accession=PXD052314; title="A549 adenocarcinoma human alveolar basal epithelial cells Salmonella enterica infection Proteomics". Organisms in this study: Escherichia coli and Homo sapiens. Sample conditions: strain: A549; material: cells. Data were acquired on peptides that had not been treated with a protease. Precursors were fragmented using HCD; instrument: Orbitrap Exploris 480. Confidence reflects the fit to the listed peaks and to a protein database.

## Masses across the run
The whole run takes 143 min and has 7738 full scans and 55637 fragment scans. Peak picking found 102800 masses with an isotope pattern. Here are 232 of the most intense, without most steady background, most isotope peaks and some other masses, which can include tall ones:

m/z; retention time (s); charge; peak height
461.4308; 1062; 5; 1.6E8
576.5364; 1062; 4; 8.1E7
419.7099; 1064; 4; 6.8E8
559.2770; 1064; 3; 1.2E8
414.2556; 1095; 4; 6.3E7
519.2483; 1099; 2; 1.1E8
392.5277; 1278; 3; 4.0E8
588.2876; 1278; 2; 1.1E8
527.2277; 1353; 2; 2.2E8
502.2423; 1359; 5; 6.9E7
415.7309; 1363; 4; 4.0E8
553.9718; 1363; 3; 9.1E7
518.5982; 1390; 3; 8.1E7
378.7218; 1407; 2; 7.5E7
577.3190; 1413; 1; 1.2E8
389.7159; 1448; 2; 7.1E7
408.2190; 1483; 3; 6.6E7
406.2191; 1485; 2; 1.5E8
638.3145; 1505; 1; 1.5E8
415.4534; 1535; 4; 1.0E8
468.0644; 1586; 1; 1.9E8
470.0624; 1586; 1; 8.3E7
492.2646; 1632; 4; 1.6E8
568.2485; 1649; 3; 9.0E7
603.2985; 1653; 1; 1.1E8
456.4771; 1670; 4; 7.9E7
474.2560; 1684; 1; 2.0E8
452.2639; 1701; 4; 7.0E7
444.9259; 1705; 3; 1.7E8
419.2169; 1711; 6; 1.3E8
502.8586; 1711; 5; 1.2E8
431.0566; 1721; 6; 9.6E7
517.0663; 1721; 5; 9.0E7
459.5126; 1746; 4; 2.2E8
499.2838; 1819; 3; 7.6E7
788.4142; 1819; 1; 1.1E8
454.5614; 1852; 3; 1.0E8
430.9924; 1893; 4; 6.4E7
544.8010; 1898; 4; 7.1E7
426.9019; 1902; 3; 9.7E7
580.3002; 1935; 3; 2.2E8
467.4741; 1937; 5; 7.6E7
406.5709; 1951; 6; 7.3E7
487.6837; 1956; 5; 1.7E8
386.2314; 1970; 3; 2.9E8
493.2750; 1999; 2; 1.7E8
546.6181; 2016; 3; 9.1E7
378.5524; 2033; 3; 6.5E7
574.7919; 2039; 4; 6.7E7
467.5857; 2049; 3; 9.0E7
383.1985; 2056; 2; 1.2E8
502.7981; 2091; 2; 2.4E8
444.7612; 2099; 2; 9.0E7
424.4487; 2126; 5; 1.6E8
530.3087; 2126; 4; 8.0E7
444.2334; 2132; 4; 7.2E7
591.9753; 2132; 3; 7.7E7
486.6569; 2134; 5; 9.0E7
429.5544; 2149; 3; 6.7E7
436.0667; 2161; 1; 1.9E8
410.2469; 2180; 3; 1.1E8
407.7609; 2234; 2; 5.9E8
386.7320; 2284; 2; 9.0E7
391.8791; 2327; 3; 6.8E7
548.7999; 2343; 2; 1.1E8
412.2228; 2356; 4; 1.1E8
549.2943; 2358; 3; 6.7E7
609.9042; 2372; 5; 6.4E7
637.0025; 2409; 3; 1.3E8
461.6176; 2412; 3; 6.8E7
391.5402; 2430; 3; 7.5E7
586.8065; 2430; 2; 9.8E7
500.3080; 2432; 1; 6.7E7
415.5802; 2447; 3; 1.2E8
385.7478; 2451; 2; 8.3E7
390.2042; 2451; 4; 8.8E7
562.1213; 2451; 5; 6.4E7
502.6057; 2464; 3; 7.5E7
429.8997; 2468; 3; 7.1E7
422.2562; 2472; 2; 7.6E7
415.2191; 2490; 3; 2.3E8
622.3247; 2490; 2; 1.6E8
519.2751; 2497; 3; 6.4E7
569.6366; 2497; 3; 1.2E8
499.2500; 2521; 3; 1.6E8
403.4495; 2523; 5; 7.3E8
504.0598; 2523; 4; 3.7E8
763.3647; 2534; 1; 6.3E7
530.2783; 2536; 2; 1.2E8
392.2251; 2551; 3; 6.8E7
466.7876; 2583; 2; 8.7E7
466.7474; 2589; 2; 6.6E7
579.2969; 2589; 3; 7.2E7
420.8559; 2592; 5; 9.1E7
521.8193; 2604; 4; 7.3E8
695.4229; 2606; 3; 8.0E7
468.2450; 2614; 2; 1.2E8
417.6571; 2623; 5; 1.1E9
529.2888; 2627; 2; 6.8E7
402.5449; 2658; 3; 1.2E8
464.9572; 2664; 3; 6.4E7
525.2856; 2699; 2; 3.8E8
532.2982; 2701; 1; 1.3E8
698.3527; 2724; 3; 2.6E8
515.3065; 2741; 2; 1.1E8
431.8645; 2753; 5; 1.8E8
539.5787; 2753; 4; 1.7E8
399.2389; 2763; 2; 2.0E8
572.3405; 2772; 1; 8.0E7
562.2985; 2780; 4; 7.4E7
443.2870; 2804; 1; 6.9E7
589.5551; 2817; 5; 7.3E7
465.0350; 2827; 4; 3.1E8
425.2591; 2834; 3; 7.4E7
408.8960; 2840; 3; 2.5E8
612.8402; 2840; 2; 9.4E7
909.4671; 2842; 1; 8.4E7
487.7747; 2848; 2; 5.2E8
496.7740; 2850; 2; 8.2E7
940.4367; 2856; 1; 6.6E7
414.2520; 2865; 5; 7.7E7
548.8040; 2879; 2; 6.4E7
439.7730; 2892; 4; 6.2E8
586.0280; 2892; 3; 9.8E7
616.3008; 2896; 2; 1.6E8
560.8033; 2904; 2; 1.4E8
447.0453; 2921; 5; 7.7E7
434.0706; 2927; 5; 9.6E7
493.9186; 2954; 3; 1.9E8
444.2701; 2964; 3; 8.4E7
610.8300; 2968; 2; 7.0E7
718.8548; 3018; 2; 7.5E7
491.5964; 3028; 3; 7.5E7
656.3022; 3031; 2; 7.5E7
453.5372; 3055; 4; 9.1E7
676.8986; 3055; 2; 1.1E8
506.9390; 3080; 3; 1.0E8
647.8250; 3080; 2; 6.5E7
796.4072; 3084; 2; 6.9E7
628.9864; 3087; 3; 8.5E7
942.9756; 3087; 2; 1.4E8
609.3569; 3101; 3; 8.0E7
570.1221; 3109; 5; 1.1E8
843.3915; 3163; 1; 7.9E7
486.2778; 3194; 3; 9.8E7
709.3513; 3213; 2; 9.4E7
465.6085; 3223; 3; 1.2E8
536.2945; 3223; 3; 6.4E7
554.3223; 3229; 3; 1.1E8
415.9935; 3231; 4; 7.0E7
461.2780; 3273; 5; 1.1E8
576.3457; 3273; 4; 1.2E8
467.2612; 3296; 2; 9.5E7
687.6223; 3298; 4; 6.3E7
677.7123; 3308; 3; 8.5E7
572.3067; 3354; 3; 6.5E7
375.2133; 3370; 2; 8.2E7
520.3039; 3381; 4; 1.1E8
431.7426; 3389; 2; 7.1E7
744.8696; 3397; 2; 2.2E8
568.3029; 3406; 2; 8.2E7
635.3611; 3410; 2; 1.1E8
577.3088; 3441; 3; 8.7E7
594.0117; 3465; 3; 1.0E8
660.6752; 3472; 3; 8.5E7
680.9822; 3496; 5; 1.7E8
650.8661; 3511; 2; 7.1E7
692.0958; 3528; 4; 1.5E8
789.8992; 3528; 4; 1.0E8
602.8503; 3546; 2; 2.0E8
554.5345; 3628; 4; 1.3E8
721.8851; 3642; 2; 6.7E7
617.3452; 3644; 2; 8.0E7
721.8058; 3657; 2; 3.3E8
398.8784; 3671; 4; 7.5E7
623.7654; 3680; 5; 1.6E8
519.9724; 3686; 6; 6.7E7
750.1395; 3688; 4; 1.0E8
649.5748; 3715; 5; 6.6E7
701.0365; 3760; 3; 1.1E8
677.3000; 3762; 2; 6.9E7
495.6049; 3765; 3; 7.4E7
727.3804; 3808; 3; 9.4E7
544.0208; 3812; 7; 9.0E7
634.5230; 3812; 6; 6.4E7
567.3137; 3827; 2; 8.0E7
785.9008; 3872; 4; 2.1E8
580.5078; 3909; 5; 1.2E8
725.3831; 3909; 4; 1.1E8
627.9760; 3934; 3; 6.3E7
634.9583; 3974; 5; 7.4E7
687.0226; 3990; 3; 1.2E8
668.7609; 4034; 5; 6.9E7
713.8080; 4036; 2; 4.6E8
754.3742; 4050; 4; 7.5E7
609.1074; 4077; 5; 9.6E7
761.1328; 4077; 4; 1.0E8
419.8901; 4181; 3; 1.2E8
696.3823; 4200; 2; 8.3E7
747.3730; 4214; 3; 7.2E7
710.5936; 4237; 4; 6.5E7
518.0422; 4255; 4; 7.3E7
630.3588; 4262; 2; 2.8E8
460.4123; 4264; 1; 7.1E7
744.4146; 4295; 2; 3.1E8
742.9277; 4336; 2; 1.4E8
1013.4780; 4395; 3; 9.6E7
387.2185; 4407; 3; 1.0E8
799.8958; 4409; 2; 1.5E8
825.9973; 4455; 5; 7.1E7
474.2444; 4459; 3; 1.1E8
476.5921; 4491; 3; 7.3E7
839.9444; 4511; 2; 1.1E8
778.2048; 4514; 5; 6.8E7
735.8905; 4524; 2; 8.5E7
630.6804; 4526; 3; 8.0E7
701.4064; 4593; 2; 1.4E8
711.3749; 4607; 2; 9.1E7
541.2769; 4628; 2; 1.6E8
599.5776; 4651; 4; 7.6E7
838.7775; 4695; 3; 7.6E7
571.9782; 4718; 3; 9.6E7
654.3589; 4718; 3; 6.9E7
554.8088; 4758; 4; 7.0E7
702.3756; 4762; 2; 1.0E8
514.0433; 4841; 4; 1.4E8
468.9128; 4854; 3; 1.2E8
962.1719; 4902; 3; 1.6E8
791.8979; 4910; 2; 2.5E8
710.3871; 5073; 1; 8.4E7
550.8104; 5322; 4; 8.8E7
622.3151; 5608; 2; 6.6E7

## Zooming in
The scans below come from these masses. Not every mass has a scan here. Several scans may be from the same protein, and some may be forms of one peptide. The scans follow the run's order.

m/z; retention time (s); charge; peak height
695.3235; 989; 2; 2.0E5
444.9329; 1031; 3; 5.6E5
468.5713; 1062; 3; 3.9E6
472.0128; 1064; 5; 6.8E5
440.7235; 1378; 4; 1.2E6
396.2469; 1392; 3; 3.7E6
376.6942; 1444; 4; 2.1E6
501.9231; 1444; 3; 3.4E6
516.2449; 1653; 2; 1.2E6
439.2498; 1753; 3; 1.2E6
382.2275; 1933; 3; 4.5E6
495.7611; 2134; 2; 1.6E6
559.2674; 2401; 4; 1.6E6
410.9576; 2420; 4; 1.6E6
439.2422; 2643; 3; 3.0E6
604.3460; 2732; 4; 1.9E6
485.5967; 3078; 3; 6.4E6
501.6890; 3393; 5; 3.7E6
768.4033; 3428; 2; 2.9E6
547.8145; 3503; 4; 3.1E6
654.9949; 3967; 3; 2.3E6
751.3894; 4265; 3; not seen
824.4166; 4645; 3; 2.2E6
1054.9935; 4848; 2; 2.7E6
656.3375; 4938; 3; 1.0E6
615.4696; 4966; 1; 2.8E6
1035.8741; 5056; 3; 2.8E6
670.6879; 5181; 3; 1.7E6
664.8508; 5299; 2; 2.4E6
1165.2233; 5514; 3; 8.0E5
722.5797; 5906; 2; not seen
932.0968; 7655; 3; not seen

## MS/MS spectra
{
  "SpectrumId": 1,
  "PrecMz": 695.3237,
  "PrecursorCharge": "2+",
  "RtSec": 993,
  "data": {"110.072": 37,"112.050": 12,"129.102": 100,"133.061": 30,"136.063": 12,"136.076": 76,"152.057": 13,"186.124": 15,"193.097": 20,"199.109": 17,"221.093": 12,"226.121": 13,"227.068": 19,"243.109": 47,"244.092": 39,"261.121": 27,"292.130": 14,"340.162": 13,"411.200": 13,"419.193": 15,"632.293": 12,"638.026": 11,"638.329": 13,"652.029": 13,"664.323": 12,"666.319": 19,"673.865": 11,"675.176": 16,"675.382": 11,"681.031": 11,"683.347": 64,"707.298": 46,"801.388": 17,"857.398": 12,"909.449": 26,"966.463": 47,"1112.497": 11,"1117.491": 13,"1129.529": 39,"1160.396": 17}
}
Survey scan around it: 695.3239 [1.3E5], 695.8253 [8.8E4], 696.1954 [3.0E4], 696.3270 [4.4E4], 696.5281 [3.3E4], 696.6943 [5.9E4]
Putative peptide: SGKPQNAPEGYQN
Certainty: secure
Peak labels:
136.076	Y immonium
683.347	b7
966.463	b10
243.109	y2-H2O
707.298	y6
1129.529	b11
244.092	y2-NH3
133.061	y1
261.121	y2
909.449	b9
193.097	GY-CO internal
666.319	b7-NH3
186.124	GK internal
292.130	YQ internal
411.200	PQNA internal
226.121	PQ internal
340.162	PQN internal
1117.491	y10
221.093	GY internal
1112.497	b11-NH3

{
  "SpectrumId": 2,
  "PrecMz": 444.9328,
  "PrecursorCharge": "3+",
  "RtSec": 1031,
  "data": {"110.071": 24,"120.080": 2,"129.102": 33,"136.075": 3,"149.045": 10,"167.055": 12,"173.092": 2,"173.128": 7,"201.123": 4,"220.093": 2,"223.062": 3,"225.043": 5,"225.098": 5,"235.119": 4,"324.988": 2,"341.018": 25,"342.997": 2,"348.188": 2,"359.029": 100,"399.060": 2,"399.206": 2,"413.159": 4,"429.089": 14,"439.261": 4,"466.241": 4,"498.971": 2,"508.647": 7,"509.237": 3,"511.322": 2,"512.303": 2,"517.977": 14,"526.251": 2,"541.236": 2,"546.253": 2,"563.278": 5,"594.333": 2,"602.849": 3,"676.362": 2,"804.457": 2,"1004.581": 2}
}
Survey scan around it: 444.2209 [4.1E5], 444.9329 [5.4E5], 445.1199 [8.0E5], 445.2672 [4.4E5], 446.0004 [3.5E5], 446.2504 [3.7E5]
Putative peptide: KTVTVKISQKNS
Certainty: probable
Peak labels:
563.278	y5
439.261	parent-NH3+++
602.849	y11++
512.303	b5-NH3
676.362	y6
804.457	y7
348.188	y3
511.322	b5-H2O
546.253	y5-NH3
220.093	y2
1004.581	y9
594.333	y11-NH3++

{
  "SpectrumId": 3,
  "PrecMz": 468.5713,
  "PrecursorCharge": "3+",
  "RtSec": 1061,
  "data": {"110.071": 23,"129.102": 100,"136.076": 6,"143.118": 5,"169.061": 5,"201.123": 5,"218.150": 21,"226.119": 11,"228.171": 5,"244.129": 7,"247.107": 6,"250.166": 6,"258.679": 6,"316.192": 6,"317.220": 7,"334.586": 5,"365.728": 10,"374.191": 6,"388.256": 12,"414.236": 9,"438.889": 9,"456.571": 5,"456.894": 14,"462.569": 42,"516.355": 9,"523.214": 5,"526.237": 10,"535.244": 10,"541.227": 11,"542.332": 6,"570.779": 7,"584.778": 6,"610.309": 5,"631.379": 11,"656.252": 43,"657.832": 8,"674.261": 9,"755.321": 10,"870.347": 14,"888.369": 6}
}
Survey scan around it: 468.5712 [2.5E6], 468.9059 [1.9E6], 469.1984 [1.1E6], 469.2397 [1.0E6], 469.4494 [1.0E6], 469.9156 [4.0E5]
Putative peptide: EGDKEDVDKAVKA
Certainty: secure
Peak labels:
656.252	b6-H2O
462.569	parent-H2O+++
218.150	y2
870.347	b8-H2O
388.256	y4
631.379	y6
541.227	b5-H2O
535.244	b10-H2O++
365.728	y7++
755.321	b7-H2O
414.236	y8-H2O++
516.355	y5
674.261	b6
657.832	b12++
244.129	DK internal
317.220	y3
250.166	y5-NH3++
584.778	b11-H2O++
258.679	y5++
888.369	b8
316.192	y6++
169.061	b2-H2O
228.171	VK internal
201.123	y2-NH3

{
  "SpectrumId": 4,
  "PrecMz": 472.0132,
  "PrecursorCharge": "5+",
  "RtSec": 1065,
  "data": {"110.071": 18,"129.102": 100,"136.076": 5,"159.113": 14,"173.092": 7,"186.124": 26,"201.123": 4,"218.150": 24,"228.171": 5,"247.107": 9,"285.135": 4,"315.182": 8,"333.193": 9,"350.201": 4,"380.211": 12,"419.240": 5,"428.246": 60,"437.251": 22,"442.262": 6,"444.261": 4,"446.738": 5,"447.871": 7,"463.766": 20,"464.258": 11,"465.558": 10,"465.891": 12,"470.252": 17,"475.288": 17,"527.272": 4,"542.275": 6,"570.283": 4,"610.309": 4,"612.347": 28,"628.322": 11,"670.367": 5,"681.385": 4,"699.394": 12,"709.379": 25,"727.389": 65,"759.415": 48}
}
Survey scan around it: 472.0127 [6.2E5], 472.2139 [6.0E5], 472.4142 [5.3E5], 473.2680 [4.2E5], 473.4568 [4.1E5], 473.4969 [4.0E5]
Putative peptide: unassigned

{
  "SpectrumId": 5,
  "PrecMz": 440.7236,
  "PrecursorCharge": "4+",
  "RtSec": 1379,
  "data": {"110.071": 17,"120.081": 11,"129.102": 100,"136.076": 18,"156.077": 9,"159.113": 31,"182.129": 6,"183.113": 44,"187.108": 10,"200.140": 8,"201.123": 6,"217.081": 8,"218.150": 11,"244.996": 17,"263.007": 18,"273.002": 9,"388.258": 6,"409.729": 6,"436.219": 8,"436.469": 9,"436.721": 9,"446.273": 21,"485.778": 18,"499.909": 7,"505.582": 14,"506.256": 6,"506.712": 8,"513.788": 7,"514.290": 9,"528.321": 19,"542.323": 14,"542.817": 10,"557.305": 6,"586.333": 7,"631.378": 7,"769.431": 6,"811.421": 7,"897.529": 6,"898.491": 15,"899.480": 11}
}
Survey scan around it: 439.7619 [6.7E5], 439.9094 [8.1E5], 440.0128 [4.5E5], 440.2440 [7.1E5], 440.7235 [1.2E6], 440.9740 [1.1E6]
Compared with scan 3, the neutral mass is about 356.17 Da heavier. Recurring here: scan 3's y2, y4 and y6.
Putative peptide: QVEEGDKEDVDKAVKA
Certainty: probable
Peak labels:
159.113	y3++
218.150	y2
436.469	parent-NH3++++
436.721	parent-NH3++++ iso1
436.219	parent-H2O++++
200.140	a2
506.712	b9-H2O++
631.378	y6
201.123	y2-NH3
388.258	y4

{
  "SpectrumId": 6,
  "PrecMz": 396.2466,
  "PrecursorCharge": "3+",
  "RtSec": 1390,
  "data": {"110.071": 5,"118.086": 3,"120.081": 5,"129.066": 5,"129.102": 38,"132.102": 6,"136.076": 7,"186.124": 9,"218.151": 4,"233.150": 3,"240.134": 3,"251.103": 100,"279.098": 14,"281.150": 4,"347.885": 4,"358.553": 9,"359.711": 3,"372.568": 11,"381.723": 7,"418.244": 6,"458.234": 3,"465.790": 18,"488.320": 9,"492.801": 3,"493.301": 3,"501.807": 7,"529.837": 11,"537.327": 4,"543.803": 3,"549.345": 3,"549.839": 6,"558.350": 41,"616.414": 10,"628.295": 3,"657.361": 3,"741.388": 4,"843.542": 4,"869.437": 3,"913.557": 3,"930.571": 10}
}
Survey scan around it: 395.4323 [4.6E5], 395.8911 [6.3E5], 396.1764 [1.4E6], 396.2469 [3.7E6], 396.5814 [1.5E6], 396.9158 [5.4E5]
Putative peptide: AGKSNLKRVTL
Certainty: secure
Peak labels:
558.350	y10++
465.790	y8++
529.837	y9++
372.568	y10+++
930.571	y8
616.414	y5
488.320	y4
549.839	y10-NH3++
132.102	y1
120.081	b3-H2O++
129.066	b2
843.542	y7
458.234	b5
233.150	y2
549.345	y10-H2O++
240.134	b3-NH3

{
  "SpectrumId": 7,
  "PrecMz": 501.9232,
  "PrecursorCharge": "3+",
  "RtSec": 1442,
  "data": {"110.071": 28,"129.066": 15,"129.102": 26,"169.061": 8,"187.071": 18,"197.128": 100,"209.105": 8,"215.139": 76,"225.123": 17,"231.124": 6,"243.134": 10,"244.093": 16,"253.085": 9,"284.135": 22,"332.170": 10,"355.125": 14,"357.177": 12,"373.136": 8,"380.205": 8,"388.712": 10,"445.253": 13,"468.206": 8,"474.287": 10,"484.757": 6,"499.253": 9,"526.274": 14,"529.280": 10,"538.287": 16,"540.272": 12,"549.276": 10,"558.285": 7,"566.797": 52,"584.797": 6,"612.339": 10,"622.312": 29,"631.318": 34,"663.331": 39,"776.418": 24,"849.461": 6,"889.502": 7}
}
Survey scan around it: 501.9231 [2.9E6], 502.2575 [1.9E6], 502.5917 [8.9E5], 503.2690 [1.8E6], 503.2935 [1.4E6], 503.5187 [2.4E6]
Putative peptide: EIEGGEIIHNKHAG
Certainty: secure
Peak labels:
215.139	a2
566.797	y11++
663.331	y6
631.318	y12++
622.312	y12-H2O++
110.071	H immonium
776.418	y7
284.135	y3
187.071	EG internal
225.123	b2-H2O
244.093	EGG internal
538.287	y10++
129.066	y2-H2O
526.274	y5
445.253	y8++
357.177	IEGG internal
243.134	b2
529.280	y10-H2O++
332.170	y6++
388.712	y7++
169.061	EG-H2O internal
373.136	EGGE internal
209.105	HA internal
468.206	b5-H2O
380.205	HNK internal
889.502	y8
558.285	y11-NH3++

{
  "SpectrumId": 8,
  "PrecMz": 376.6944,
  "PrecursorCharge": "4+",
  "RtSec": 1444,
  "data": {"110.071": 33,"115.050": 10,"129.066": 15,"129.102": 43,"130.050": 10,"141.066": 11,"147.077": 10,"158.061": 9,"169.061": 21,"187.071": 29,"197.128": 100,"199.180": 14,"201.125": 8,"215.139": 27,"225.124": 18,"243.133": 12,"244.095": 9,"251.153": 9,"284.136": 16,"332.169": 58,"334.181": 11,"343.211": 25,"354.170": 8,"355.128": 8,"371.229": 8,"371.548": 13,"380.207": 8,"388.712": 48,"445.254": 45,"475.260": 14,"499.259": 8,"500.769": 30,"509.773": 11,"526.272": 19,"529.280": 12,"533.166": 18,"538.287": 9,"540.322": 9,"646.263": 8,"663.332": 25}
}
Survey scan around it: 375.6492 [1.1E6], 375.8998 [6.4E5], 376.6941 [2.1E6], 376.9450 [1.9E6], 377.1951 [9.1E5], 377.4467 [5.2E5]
Same neutral mass as scan 7, in a different charge state and at about the same time. The peaks in common include scan 7's b2, y3, y5, y6, y6++, y7++, y8++ and y10++.
Putative peptide: EIEGGEIIHNKHAG
Certainty: secure
Peak labels:
332.169	y6++
388.712	y7++
445.254	y8++
110.071	H immonium
500.769	y9-H2O++
187.071	EG internal
215.139	a2
663.332	y6
169.061	EG-H2O internal
526.272	y5
225.124	b2-H2O
284.136	y3
129.066	y2-H2O
243.133	b2
529.280	y10-H2O++
509.773	y9++
115.050	GG internal
147.077	y2
538.287	y10++
244.095	EGG internal
251.153	IH internal
380.207	HNK internal
354.170	b3-H2O

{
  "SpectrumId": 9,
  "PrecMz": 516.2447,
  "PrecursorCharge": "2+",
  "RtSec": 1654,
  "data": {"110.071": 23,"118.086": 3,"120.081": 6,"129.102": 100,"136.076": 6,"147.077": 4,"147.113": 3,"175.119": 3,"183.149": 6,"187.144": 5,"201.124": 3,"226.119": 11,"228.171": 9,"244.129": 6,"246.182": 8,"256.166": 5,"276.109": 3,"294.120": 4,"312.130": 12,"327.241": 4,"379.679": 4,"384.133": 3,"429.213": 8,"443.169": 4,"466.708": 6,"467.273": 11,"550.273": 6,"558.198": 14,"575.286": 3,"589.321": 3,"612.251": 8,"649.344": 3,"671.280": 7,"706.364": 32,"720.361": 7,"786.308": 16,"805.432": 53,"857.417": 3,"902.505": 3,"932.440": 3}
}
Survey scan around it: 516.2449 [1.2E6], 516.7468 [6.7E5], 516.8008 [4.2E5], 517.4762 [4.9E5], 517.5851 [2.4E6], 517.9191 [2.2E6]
Putative peptide: SSHMDIDKV
Certainty: secure
Peak labels:
110.071	H immonium
786.308	b7
558.198	b5
312.130	b3
228.171	y2-H2O
429.213	y7++
246.182	y2
720.361	y6
671.280	b6
294.120	b3-H2O
147.077	a2
443.169	b4
589.321	y5
384.133	HMD internal
857.417	y7
118.086	y1

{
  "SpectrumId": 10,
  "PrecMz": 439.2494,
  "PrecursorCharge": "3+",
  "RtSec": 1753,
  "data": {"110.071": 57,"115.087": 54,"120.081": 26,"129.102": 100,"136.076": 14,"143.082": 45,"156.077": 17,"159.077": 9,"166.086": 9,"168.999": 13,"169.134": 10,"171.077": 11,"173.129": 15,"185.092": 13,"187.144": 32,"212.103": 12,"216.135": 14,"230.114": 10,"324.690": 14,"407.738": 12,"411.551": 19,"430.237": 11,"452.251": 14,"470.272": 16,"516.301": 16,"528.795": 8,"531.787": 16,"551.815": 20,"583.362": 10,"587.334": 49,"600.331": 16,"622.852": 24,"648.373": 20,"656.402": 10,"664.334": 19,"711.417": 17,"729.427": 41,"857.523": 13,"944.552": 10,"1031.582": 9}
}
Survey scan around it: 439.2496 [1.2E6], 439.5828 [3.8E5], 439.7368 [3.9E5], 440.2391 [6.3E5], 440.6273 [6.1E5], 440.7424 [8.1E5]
Putative peptide: AAAASSKGGRVLEV
Certainty: secure
Peak labels:
115.087	a2
587.334	y12++
143.082	b2
729.427	y7
622.852	y13++
551.815	y11++
711.417	y7-H2O
516.301	y10++
857.523	y8
212.103	AAS-H2O internal
944.552	y9
230.114	AAS internal
1031.582	y10

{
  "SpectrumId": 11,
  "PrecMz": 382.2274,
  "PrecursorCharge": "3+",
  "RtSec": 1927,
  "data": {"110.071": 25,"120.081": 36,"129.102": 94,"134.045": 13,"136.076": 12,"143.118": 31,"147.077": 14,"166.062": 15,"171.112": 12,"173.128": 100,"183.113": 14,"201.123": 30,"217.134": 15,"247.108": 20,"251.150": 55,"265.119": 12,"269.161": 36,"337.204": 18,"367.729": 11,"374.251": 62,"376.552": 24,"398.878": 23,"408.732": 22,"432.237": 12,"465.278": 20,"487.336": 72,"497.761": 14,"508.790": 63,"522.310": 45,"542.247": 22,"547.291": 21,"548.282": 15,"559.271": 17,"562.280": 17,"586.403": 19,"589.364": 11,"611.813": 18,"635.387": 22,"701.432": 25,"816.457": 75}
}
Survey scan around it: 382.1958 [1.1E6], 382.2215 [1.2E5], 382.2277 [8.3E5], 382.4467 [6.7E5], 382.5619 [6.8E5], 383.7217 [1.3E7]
Putative peptide: KSLDDVIKRA
Certainty: secure
Peak labels:
816.457	y7
487.336	y4
508.790	y9++
374.251	y3
701.432	y6
376.552	parent-NH3+++
408.732	y7++
542.247	b5-NH3
465.278	y8++
586.403	y5
559.271	b5

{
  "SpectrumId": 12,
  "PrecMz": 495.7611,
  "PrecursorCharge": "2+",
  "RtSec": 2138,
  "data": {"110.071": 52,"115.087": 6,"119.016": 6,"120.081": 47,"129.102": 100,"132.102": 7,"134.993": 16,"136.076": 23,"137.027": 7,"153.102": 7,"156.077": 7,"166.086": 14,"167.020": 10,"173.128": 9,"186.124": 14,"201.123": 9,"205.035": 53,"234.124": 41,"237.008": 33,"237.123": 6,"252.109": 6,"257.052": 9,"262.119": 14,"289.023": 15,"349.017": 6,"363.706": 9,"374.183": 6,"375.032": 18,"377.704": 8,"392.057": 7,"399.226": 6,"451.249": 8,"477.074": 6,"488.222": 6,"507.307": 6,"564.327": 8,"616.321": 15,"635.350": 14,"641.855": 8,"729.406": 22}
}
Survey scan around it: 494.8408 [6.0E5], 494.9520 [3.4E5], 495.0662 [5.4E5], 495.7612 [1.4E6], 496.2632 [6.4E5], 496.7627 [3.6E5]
Putative peptide: NFIKNHAF
Certainty: secure
Peak labels:
110.071	H immonium
120.081	F immonium
234.124	a2
729.406	y6
616.321	y5
262.119	b2
166.086	y1
377.704	b6++
374.183	y3
237.123	y2
488.222	y4

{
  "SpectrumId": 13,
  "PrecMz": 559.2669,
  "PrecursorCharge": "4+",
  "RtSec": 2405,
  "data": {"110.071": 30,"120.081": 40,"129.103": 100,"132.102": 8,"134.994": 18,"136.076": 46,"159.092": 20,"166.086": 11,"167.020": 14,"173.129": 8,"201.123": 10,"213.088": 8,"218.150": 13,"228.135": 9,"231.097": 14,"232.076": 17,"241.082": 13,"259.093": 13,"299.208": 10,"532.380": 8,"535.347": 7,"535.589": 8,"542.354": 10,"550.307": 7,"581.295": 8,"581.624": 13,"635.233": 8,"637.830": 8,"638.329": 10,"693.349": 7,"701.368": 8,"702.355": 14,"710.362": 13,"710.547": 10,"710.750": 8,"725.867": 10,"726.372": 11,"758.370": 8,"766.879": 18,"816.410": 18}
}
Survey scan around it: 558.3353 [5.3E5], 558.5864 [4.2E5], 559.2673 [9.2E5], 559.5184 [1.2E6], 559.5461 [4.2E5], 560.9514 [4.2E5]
Putative peptide: EELCQVEEGDKEDVDKAVKA
Certainty: probable
Peak labels:
816.410	y15++
766.879	y14++
231.097	a2
702.355	y13++
241.082	b2-H2O
218.150	y2
259.093	b2
201.123	y2-NH3
299.208	y3-H2O
638.329	y12++ iso1
637.830	y12++
693.349	y13-H2O++

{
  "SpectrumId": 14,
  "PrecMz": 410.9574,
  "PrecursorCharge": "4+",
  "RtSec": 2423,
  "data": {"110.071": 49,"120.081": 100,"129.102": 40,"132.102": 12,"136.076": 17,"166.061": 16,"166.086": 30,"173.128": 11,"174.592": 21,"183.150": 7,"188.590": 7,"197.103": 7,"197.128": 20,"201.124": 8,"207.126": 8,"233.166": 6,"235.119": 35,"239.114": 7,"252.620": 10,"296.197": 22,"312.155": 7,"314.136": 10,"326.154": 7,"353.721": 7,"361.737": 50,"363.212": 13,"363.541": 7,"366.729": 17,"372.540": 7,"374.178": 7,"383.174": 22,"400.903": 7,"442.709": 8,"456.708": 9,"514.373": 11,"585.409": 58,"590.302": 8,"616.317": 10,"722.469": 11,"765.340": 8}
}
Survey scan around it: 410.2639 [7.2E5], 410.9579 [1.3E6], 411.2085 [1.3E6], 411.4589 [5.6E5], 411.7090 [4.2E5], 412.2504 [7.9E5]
Compared with scan 12, the neutral mass is about 650.29 Da heavier. Shared peaks include that scan's y1, y3 and y5.
Putative peptide: HTHQFNFIKNHAF
Certainty: secure
Peak labels:
120.081	F immonium
110.071	H immonium
166.086	y1
383.174	b6++
252.620	b4++
616.317	y5
456.708	b7++
765.340	b6
326.154	b5++
374.178	y3
188.590	b3++
239.114	b2

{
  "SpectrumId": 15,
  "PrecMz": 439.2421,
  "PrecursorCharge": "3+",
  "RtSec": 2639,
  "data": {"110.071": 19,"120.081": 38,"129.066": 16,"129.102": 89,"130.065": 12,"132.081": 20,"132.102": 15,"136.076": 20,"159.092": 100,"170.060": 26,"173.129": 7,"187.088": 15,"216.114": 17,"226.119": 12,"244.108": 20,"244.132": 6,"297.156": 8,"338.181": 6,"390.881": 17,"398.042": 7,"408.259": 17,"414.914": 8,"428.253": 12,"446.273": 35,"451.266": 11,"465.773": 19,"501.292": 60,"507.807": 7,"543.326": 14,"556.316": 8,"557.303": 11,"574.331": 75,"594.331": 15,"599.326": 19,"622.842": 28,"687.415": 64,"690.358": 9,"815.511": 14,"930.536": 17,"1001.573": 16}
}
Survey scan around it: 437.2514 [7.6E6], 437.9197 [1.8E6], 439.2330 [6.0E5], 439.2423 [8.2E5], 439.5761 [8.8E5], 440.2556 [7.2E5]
Putative peptide: AGWADKIQGRTI
Certainty: secure
Peak labels:
159.092	W immonium
574.331	y5
687.415	y6
501.292	y9++
446.273	y4
622.842	y11++
244.108	GW internal
465.773	y8++
930.536	y8
408.259	y7++
216.114	GW-CO internal
1001.573	y9
129.066	b2
132.102	y1
594.331	y10++
815.511	y7
428.253	ADKI internal
557.303	y5-NH3
556.316	y5-H2O
244.132	DK internal

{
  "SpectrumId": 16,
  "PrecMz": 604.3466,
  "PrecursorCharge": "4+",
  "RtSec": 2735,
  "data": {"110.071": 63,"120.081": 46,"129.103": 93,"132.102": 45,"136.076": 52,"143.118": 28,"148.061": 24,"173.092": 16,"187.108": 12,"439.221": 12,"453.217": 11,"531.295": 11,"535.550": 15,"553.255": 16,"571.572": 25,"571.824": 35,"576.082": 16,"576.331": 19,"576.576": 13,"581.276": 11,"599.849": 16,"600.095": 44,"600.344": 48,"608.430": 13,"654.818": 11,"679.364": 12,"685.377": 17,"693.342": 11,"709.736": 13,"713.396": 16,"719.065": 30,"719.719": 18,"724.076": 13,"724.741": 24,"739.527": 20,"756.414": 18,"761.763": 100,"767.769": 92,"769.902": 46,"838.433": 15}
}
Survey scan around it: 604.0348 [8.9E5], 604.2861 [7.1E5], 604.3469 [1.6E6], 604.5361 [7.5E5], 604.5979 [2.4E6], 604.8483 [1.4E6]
Putative peptide: [Acetyl]-ATESPATRRVQVAEHPRLLKL
Certainty: uncertain
Peak labels:
761.763	b20+++
110.071	H immonium
600.344	parent-NH3++++ iso1
769.902	b14++
132.102	y1
600.095	parent-NH3++++
719.065	b19+++
739.527	y6
576.331	y20++++ iso1
173.092	AT internal
599.849	parent-H2O++++
576.082	y20++++
838.433	b15++
187.108	a2

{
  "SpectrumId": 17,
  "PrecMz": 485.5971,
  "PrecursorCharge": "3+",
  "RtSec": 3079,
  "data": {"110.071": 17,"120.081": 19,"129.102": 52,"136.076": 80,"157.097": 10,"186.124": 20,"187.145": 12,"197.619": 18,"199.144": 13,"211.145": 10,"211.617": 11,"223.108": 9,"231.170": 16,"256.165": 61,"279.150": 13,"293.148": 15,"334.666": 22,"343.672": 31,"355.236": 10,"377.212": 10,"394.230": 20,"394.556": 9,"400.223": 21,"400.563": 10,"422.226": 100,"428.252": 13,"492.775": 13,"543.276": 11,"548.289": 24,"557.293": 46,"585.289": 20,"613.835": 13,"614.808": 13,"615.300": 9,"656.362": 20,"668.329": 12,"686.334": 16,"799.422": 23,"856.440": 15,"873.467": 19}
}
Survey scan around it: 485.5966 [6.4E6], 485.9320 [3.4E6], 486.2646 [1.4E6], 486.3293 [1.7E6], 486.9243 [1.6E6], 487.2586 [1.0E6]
Putative peptide: GKGYHILTSHQTL
Certainty: favoured
Peak labels:
136.076	Y immonium
343.672	y6++
799.422	y7
334.666	y6-H2O++
400.223	y7++
585.289	y5
656.362	b6
186.124	b2
110.071	H immonium
686.334	y6
293.148	y5++
668.329	y6-H2O
543.276	b5

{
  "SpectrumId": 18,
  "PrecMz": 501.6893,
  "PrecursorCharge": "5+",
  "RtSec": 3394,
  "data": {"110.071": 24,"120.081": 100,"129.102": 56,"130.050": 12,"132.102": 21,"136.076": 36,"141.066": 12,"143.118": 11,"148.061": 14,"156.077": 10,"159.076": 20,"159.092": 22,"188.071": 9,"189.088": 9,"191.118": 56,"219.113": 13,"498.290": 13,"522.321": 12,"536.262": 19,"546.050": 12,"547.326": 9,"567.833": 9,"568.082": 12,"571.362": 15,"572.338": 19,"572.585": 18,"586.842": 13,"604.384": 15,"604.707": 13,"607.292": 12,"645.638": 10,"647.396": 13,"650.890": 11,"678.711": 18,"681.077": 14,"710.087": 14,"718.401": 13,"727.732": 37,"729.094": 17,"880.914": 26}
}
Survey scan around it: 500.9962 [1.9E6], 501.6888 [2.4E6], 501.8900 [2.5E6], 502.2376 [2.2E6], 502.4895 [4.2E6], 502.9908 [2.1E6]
Putative peptide: AFTGSTEVGKLIKEAAGKSNLKRV
Certainty: probable
Peak labels:
120.081	F immonium
191.118	a2
729.094	y21+++
604.384	y17+++
571.362	y16+++
681.077	y19+++
710.087	y20+++
498.290	parent-NH3^5
586.842	y11++
219.113	b2
647.396	y18+++
522.321	y10++
650.890	y12++

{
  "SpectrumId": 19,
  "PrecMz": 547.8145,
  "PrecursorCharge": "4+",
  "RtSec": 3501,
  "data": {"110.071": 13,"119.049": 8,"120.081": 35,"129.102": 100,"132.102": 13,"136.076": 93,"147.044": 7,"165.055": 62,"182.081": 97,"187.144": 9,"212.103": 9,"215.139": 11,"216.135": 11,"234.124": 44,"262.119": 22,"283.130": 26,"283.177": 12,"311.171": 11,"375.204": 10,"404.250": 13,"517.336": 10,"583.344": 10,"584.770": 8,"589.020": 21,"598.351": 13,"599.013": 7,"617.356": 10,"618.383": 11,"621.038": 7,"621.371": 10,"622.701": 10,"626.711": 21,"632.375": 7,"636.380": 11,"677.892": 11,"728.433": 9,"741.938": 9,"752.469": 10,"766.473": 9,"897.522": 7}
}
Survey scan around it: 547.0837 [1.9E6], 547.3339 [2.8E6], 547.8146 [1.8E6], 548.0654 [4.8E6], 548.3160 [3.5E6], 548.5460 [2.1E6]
Putative peptide: NFIKNHAFRLLKPGGVLTY
Certainty: probable
Peak labels:
182.081	y1
136.076	Y immonium
234.124	a2
120.081	F immonium
283.130	y2
262.119	b2
110.071	H immonium
598.351	b16+++
283.177	KPG internal
311.171	PGGV internal
677.892	b11++
215.139	LT internal
375.204	b3
212.103	PGG internal
187.144	LT-CO internal
741.938	b12++

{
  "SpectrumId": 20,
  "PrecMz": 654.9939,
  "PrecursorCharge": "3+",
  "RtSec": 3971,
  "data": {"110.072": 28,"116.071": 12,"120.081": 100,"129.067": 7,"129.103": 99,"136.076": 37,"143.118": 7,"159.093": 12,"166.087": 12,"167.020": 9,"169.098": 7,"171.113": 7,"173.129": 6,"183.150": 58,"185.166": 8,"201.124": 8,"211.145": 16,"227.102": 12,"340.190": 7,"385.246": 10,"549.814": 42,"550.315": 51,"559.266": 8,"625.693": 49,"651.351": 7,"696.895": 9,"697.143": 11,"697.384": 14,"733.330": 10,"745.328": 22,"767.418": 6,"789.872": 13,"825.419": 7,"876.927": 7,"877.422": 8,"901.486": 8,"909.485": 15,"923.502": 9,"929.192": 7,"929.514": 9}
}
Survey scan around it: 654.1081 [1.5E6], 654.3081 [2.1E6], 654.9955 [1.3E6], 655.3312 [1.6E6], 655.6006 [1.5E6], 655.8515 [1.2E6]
Putative peptide: PIDGNFFTYTRHEPIGV
Certainty: uncertain
Peak labels:
120.081	F immonium
183.150	a2
136.076	Y immonium
110.072	H immonium
211.145	b2
789.872	b13++
385.246	y4
877.422	y15++ iso1
651.351	y6
340.190	EPI internal
876.927	y15++

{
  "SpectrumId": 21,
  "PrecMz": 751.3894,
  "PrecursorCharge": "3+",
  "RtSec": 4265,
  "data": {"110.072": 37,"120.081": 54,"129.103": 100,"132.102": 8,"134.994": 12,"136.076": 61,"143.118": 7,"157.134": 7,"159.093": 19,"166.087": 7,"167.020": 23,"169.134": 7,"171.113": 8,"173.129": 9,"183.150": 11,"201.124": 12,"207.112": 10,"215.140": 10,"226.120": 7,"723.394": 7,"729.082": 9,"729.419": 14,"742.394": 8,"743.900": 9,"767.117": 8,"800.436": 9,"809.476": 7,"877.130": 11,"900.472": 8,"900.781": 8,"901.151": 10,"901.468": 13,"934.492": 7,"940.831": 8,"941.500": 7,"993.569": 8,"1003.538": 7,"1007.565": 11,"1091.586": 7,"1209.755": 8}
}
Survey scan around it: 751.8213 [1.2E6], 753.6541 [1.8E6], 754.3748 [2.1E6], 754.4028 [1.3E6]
Putative peptide: unassigned

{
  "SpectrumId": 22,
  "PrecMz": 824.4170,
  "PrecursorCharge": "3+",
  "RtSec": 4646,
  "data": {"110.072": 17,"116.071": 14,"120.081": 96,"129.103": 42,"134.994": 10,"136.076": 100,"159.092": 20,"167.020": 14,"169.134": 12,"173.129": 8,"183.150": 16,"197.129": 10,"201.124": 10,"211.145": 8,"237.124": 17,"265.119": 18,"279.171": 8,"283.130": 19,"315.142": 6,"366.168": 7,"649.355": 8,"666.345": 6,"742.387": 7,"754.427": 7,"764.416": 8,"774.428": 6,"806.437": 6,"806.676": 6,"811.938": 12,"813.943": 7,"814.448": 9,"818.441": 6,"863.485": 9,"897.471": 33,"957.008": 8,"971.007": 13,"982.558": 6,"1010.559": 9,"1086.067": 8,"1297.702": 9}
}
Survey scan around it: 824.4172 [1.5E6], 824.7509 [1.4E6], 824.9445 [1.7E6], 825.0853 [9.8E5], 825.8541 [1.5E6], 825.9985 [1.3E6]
Putative peptide: AGWADKIQGRTIPIDGNFFTYT
Certainty: probable
Peak labels:
136.076	Y immonium
120.081	F immonium
897.471	b17++
159.092	W immonium
283.130	y2
265.119	y2-H2O
183.150	IP-CO internal
971.007	b18++
811.938	b15++
1297.702	b12
649.355	b12++
211.145	IP internal
1086.067	b20-H2O++
754.427	b14++
742.387	b7
366.168	y3-H2O
315.142	b3

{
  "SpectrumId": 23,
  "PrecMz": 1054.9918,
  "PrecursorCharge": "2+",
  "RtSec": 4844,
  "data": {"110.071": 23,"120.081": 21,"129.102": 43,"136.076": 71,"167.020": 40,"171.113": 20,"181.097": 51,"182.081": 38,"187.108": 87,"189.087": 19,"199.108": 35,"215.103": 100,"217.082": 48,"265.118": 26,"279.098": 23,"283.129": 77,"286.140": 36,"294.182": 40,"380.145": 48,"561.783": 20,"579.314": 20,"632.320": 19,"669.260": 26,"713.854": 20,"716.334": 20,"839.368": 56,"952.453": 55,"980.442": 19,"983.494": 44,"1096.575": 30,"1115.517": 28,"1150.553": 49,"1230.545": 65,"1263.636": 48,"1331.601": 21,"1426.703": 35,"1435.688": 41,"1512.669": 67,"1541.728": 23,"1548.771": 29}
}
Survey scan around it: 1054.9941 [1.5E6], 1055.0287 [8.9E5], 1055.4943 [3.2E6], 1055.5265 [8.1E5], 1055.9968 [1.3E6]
Putative peptide: DVAPTLPDGHFDGILYDTY
Certainty: probable
Peak labels:
215.103	b2
187.108	a2
283.129	y2
136.076	Y immonium
1512.669	y13
181.097	PT-H2O internal
1150.553	b11
380.145	y3-H2O
217.082	DT internal
1435.688	b14
182.081	y1
286.140	b3
199.108	PT internal
1548.771	b15
669.260	PDGHFD internal
265.118	y2-H2O
279.098	YD internal
110.071	H immonium
120.081	F immonium
579.314	b6-H2O
171.113	VA internal
189.087	DT-CO internal

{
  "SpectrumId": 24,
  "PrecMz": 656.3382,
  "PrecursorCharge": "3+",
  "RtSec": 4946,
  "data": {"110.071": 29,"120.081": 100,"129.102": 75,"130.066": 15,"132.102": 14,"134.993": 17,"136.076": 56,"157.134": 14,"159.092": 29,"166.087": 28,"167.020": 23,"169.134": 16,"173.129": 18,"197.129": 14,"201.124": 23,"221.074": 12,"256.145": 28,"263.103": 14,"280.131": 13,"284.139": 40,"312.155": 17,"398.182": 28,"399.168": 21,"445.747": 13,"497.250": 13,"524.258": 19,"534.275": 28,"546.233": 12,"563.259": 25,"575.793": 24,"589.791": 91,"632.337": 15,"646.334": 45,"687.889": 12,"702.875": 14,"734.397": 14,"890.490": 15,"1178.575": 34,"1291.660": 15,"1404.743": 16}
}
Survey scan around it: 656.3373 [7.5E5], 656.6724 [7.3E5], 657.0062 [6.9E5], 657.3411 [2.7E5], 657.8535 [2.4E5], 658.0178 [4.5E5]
Putative peptide: TRHEPIGVCGQIIPWNF
Certainty: secure
Peak labels:
120.081	F immonium
589.791	b11++
646.334	b12++
284.139	PW internal
1178.575	b11
159.092	W immonium
110.071	H immonium
398.182	PWN internal
256.145	PW-CO internal
166.087	y1
563.259	y4
524.258	b4
1404.743	b13
890.490	b8
1291.660	b12
702.875	b13++
734.397	b6
263.103	y2-NH3
497.250	b9++
445.747	b8++
280.131	y2
546.233	y4-NH3

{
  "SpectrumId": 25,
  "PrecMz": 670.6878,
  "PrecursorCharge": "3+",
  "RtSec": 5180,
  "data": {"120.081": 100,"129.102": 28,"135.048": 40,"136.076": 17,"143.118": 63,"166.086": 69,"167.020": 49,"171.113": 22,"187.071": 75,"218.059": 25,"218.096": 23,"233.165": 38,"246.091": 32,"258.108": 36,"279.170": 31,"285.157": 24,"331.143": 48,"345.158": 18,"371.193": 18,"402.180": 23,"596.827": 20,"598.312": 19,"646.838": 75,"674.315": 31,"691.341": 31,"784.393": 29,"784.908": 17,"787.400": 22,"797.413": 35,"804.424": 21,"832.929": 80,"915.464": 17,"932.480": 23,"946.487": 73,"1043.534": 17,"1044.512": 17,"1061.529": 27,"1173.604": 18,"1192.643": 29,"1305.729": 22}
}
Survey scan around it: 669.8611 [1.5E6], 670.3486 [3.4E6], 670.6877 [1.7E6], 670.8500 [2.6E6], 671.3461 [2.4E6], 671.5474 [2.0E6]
Putative peptide: no peptide assigned

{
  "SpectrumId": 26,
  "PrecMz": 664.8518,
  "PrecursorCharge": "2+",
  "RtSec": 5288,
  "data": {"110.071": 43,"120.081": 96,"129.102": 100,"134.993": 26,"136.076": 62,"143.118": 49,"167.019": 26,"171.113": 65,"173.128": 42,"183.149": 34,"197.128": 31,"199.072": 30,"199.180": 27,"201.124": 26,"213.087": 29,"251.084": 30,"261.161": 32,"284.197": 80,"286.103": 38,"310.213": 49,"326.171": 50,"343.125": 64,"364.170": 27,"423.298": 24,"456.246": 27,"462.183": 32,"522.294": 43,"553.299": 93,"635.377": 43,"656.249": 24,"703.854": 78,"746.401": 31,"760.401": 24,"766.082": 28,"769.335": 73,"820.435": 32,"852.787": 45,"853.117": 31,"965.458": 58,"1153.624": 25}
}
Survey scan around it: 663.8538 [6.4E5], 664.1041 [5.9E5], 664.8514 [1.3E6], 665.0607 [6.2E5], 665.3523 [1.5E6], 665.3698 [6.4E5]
Putative peptide: [Acetyl]-SSSGTPDLPVLLT
Certainty: uncertain
Peak labels:
769.335	b8-H2O
343.125	b4-H2O
965.458	b10-H2O
286.103	b3-H2O
462.183	b5
199.072	b2-H2O
656.249	b7-H2O

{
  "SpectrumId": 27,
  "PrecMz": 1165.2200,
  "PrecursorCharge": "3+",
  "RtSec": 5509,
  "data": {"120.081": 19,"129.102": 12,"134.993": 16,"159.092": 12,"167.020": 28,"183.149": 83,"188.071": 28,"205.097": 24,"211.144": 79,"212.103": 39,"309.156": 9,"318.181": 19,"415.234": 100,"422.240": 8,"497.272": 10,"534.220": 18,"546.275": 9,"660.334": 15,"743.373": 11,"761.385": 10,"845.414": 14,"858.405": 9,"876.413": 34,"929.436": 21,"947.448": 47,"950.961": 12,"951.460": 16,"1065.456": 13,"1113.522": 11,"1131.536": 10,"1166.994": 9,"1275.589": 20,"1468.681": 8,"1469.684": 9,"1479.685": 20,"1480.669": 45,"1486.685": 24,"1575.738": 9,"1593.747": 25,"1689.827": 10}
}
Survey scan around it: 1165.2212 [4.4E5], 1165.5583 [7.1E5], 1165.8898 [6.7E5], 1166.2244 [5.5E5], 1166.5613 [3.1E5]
Putative peptide: unidentified

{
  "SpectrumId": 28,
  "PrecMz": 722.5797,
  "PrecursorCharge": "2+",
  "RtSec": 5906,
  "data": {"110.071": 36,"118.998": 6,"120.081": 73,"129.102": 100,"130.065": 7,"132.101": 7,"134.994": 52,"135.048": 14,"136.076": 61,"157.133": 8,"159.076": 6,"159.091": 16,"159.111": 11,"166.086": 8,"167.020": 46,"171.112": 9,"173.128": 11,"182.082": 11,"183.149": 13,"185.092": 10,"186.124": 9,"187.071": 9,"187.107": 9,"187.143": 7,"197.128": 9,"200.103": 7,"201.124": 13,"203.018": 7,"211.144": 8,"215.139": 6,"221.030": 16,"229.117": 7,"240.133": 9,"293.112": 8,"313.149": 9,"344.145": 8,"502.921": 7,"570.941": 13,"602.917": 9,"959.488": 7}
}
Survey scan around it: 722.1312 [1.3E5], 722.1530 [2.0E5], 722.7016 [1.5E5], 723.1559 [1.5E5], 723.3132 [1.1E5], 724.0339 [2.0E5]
Putative peptide: no peptide assigned

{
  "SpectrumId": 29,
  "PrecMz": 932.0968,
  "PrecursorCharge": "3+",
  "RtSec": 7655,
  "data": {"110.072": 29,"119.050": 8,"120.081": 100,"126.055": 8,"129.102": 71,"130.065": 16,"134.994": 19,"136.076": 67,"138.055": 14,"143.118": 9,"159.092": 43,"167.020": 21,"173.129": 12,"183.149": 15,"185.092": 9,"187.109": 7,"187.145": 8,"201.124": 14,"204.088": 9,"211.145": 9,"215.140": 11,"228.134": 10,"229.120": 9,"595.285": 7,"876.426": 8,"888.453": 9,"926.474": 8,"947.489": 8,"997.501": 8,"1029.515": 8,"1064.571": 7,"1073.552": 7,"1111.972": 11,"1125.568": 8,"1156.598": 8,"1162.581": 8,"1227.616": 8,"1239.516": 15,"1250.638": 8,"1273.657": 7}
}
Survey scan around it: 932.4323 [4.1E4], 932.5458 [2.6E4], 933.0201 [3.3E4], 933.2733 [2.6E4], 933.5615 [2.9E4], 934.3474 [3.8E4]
Putative peptide: not identified

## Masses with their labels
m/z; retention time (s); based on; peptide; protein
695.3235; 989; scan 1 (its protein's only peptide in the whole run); SGKPQNAPEGYQN; CDC20 (rests on one peptide)
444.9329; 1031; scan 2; KTVTVKISQKNS; ALDH1A1
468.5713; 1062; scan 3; EGDKEDVDKAVKA; ALDH1A1 (or a close relative)
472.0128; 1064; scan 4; unassigned; -
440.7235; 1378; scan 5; QVEEGDKEDVDKAVKA; ALDH1A1
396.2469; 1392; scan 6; AGKSNLKRVTL; ALDH1A1
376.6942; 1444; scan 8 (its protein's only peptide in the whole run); EIEGGEIIHNKHAG; ARL14EP (rests on one peptide)
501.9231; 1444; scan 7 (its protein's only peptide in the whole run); EIEGGEIIHNKHAG; ARL14EP (rests on one peptide)
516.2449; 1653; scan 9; SSHMDIDKV; ALDH1A1
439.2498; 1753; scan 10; AAAASSKGGRVLEV; GAMT
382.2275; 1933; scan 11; KSLDDVIKRA; ALDH1A1
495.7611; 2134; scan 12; NFIKNHAF; GAMT
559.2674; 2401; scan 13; EELCQVEEGDKEDVDKAVKA; ALDH1A1
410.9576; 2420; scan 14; HTHQFNFIKNHAF; GAMT
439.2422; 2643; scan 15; AGWADKIQGRTI; ALDH1A1
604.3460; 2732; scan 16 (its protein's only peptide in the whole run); [Acetyl]-ATESPATRRVQVAEHPRLLKL (only a guess); GALK2, if the peptide is right (rests on one peptide)
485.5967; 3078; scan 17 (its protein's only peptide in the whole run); GKGYHILTSHQTL (uncertain); LTBP3, if the peptide is right (rests on one peptide)
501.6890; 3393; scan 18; AFTGSTEVGKLIKEAAGKSNLKRV; ALDH1A1
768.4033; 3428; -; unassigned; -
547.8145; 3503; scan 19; NFIKNHAFRLLKPGGVLTY; GAMT
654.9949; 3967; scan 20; PIDGNFFTYTRHEPIGV (uncertain); ALDH1A1, if the peptide is right
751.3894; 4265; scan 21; unassigned; -
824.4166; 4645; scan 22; AGWADKIQGRTIPIDGNFFTYT; ALDH1A1
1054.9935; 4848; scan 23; DVAPTLPDGHFDGILYDTY; GAMT
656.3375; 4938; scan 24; TRHEPIGVCGQIIPWNF; ALDH1A1 (or a close relative)
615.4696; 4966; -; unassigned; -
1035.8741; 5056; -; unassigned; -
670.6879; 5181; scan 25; unassigned; -
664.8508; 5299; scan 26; [Acetyl]-SSSGTPDLPVLLT (uncertain); ALDH1A1, if the peptide is right
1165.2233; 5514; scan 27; unassigned; -
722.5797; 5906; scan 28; unassigned; -
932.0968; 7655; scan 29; unassigned; -

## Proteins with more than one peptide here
- Scans 2, 3, 5, 6, 9, 11, 13, 15, 18, 22 and 24: 11 peptides of Aldehyde dehydrogenase 1A1 (ALDH1A1, P00352). These scans cover residues 47-66, 134-171, 234-268, 412-421 and 490-501 of its 501 residues. 2 of the peptides could also come from a close relative. Scans 20 and 26 may belong here too.
- Scans 10, 12, 14, 19 and 23: 5 peptides of Guanidinoacetate N-methyltransferase (GAMT, Q14353). These scans cover residues 54-67, 119-137 and 145-168 of its 236 residues.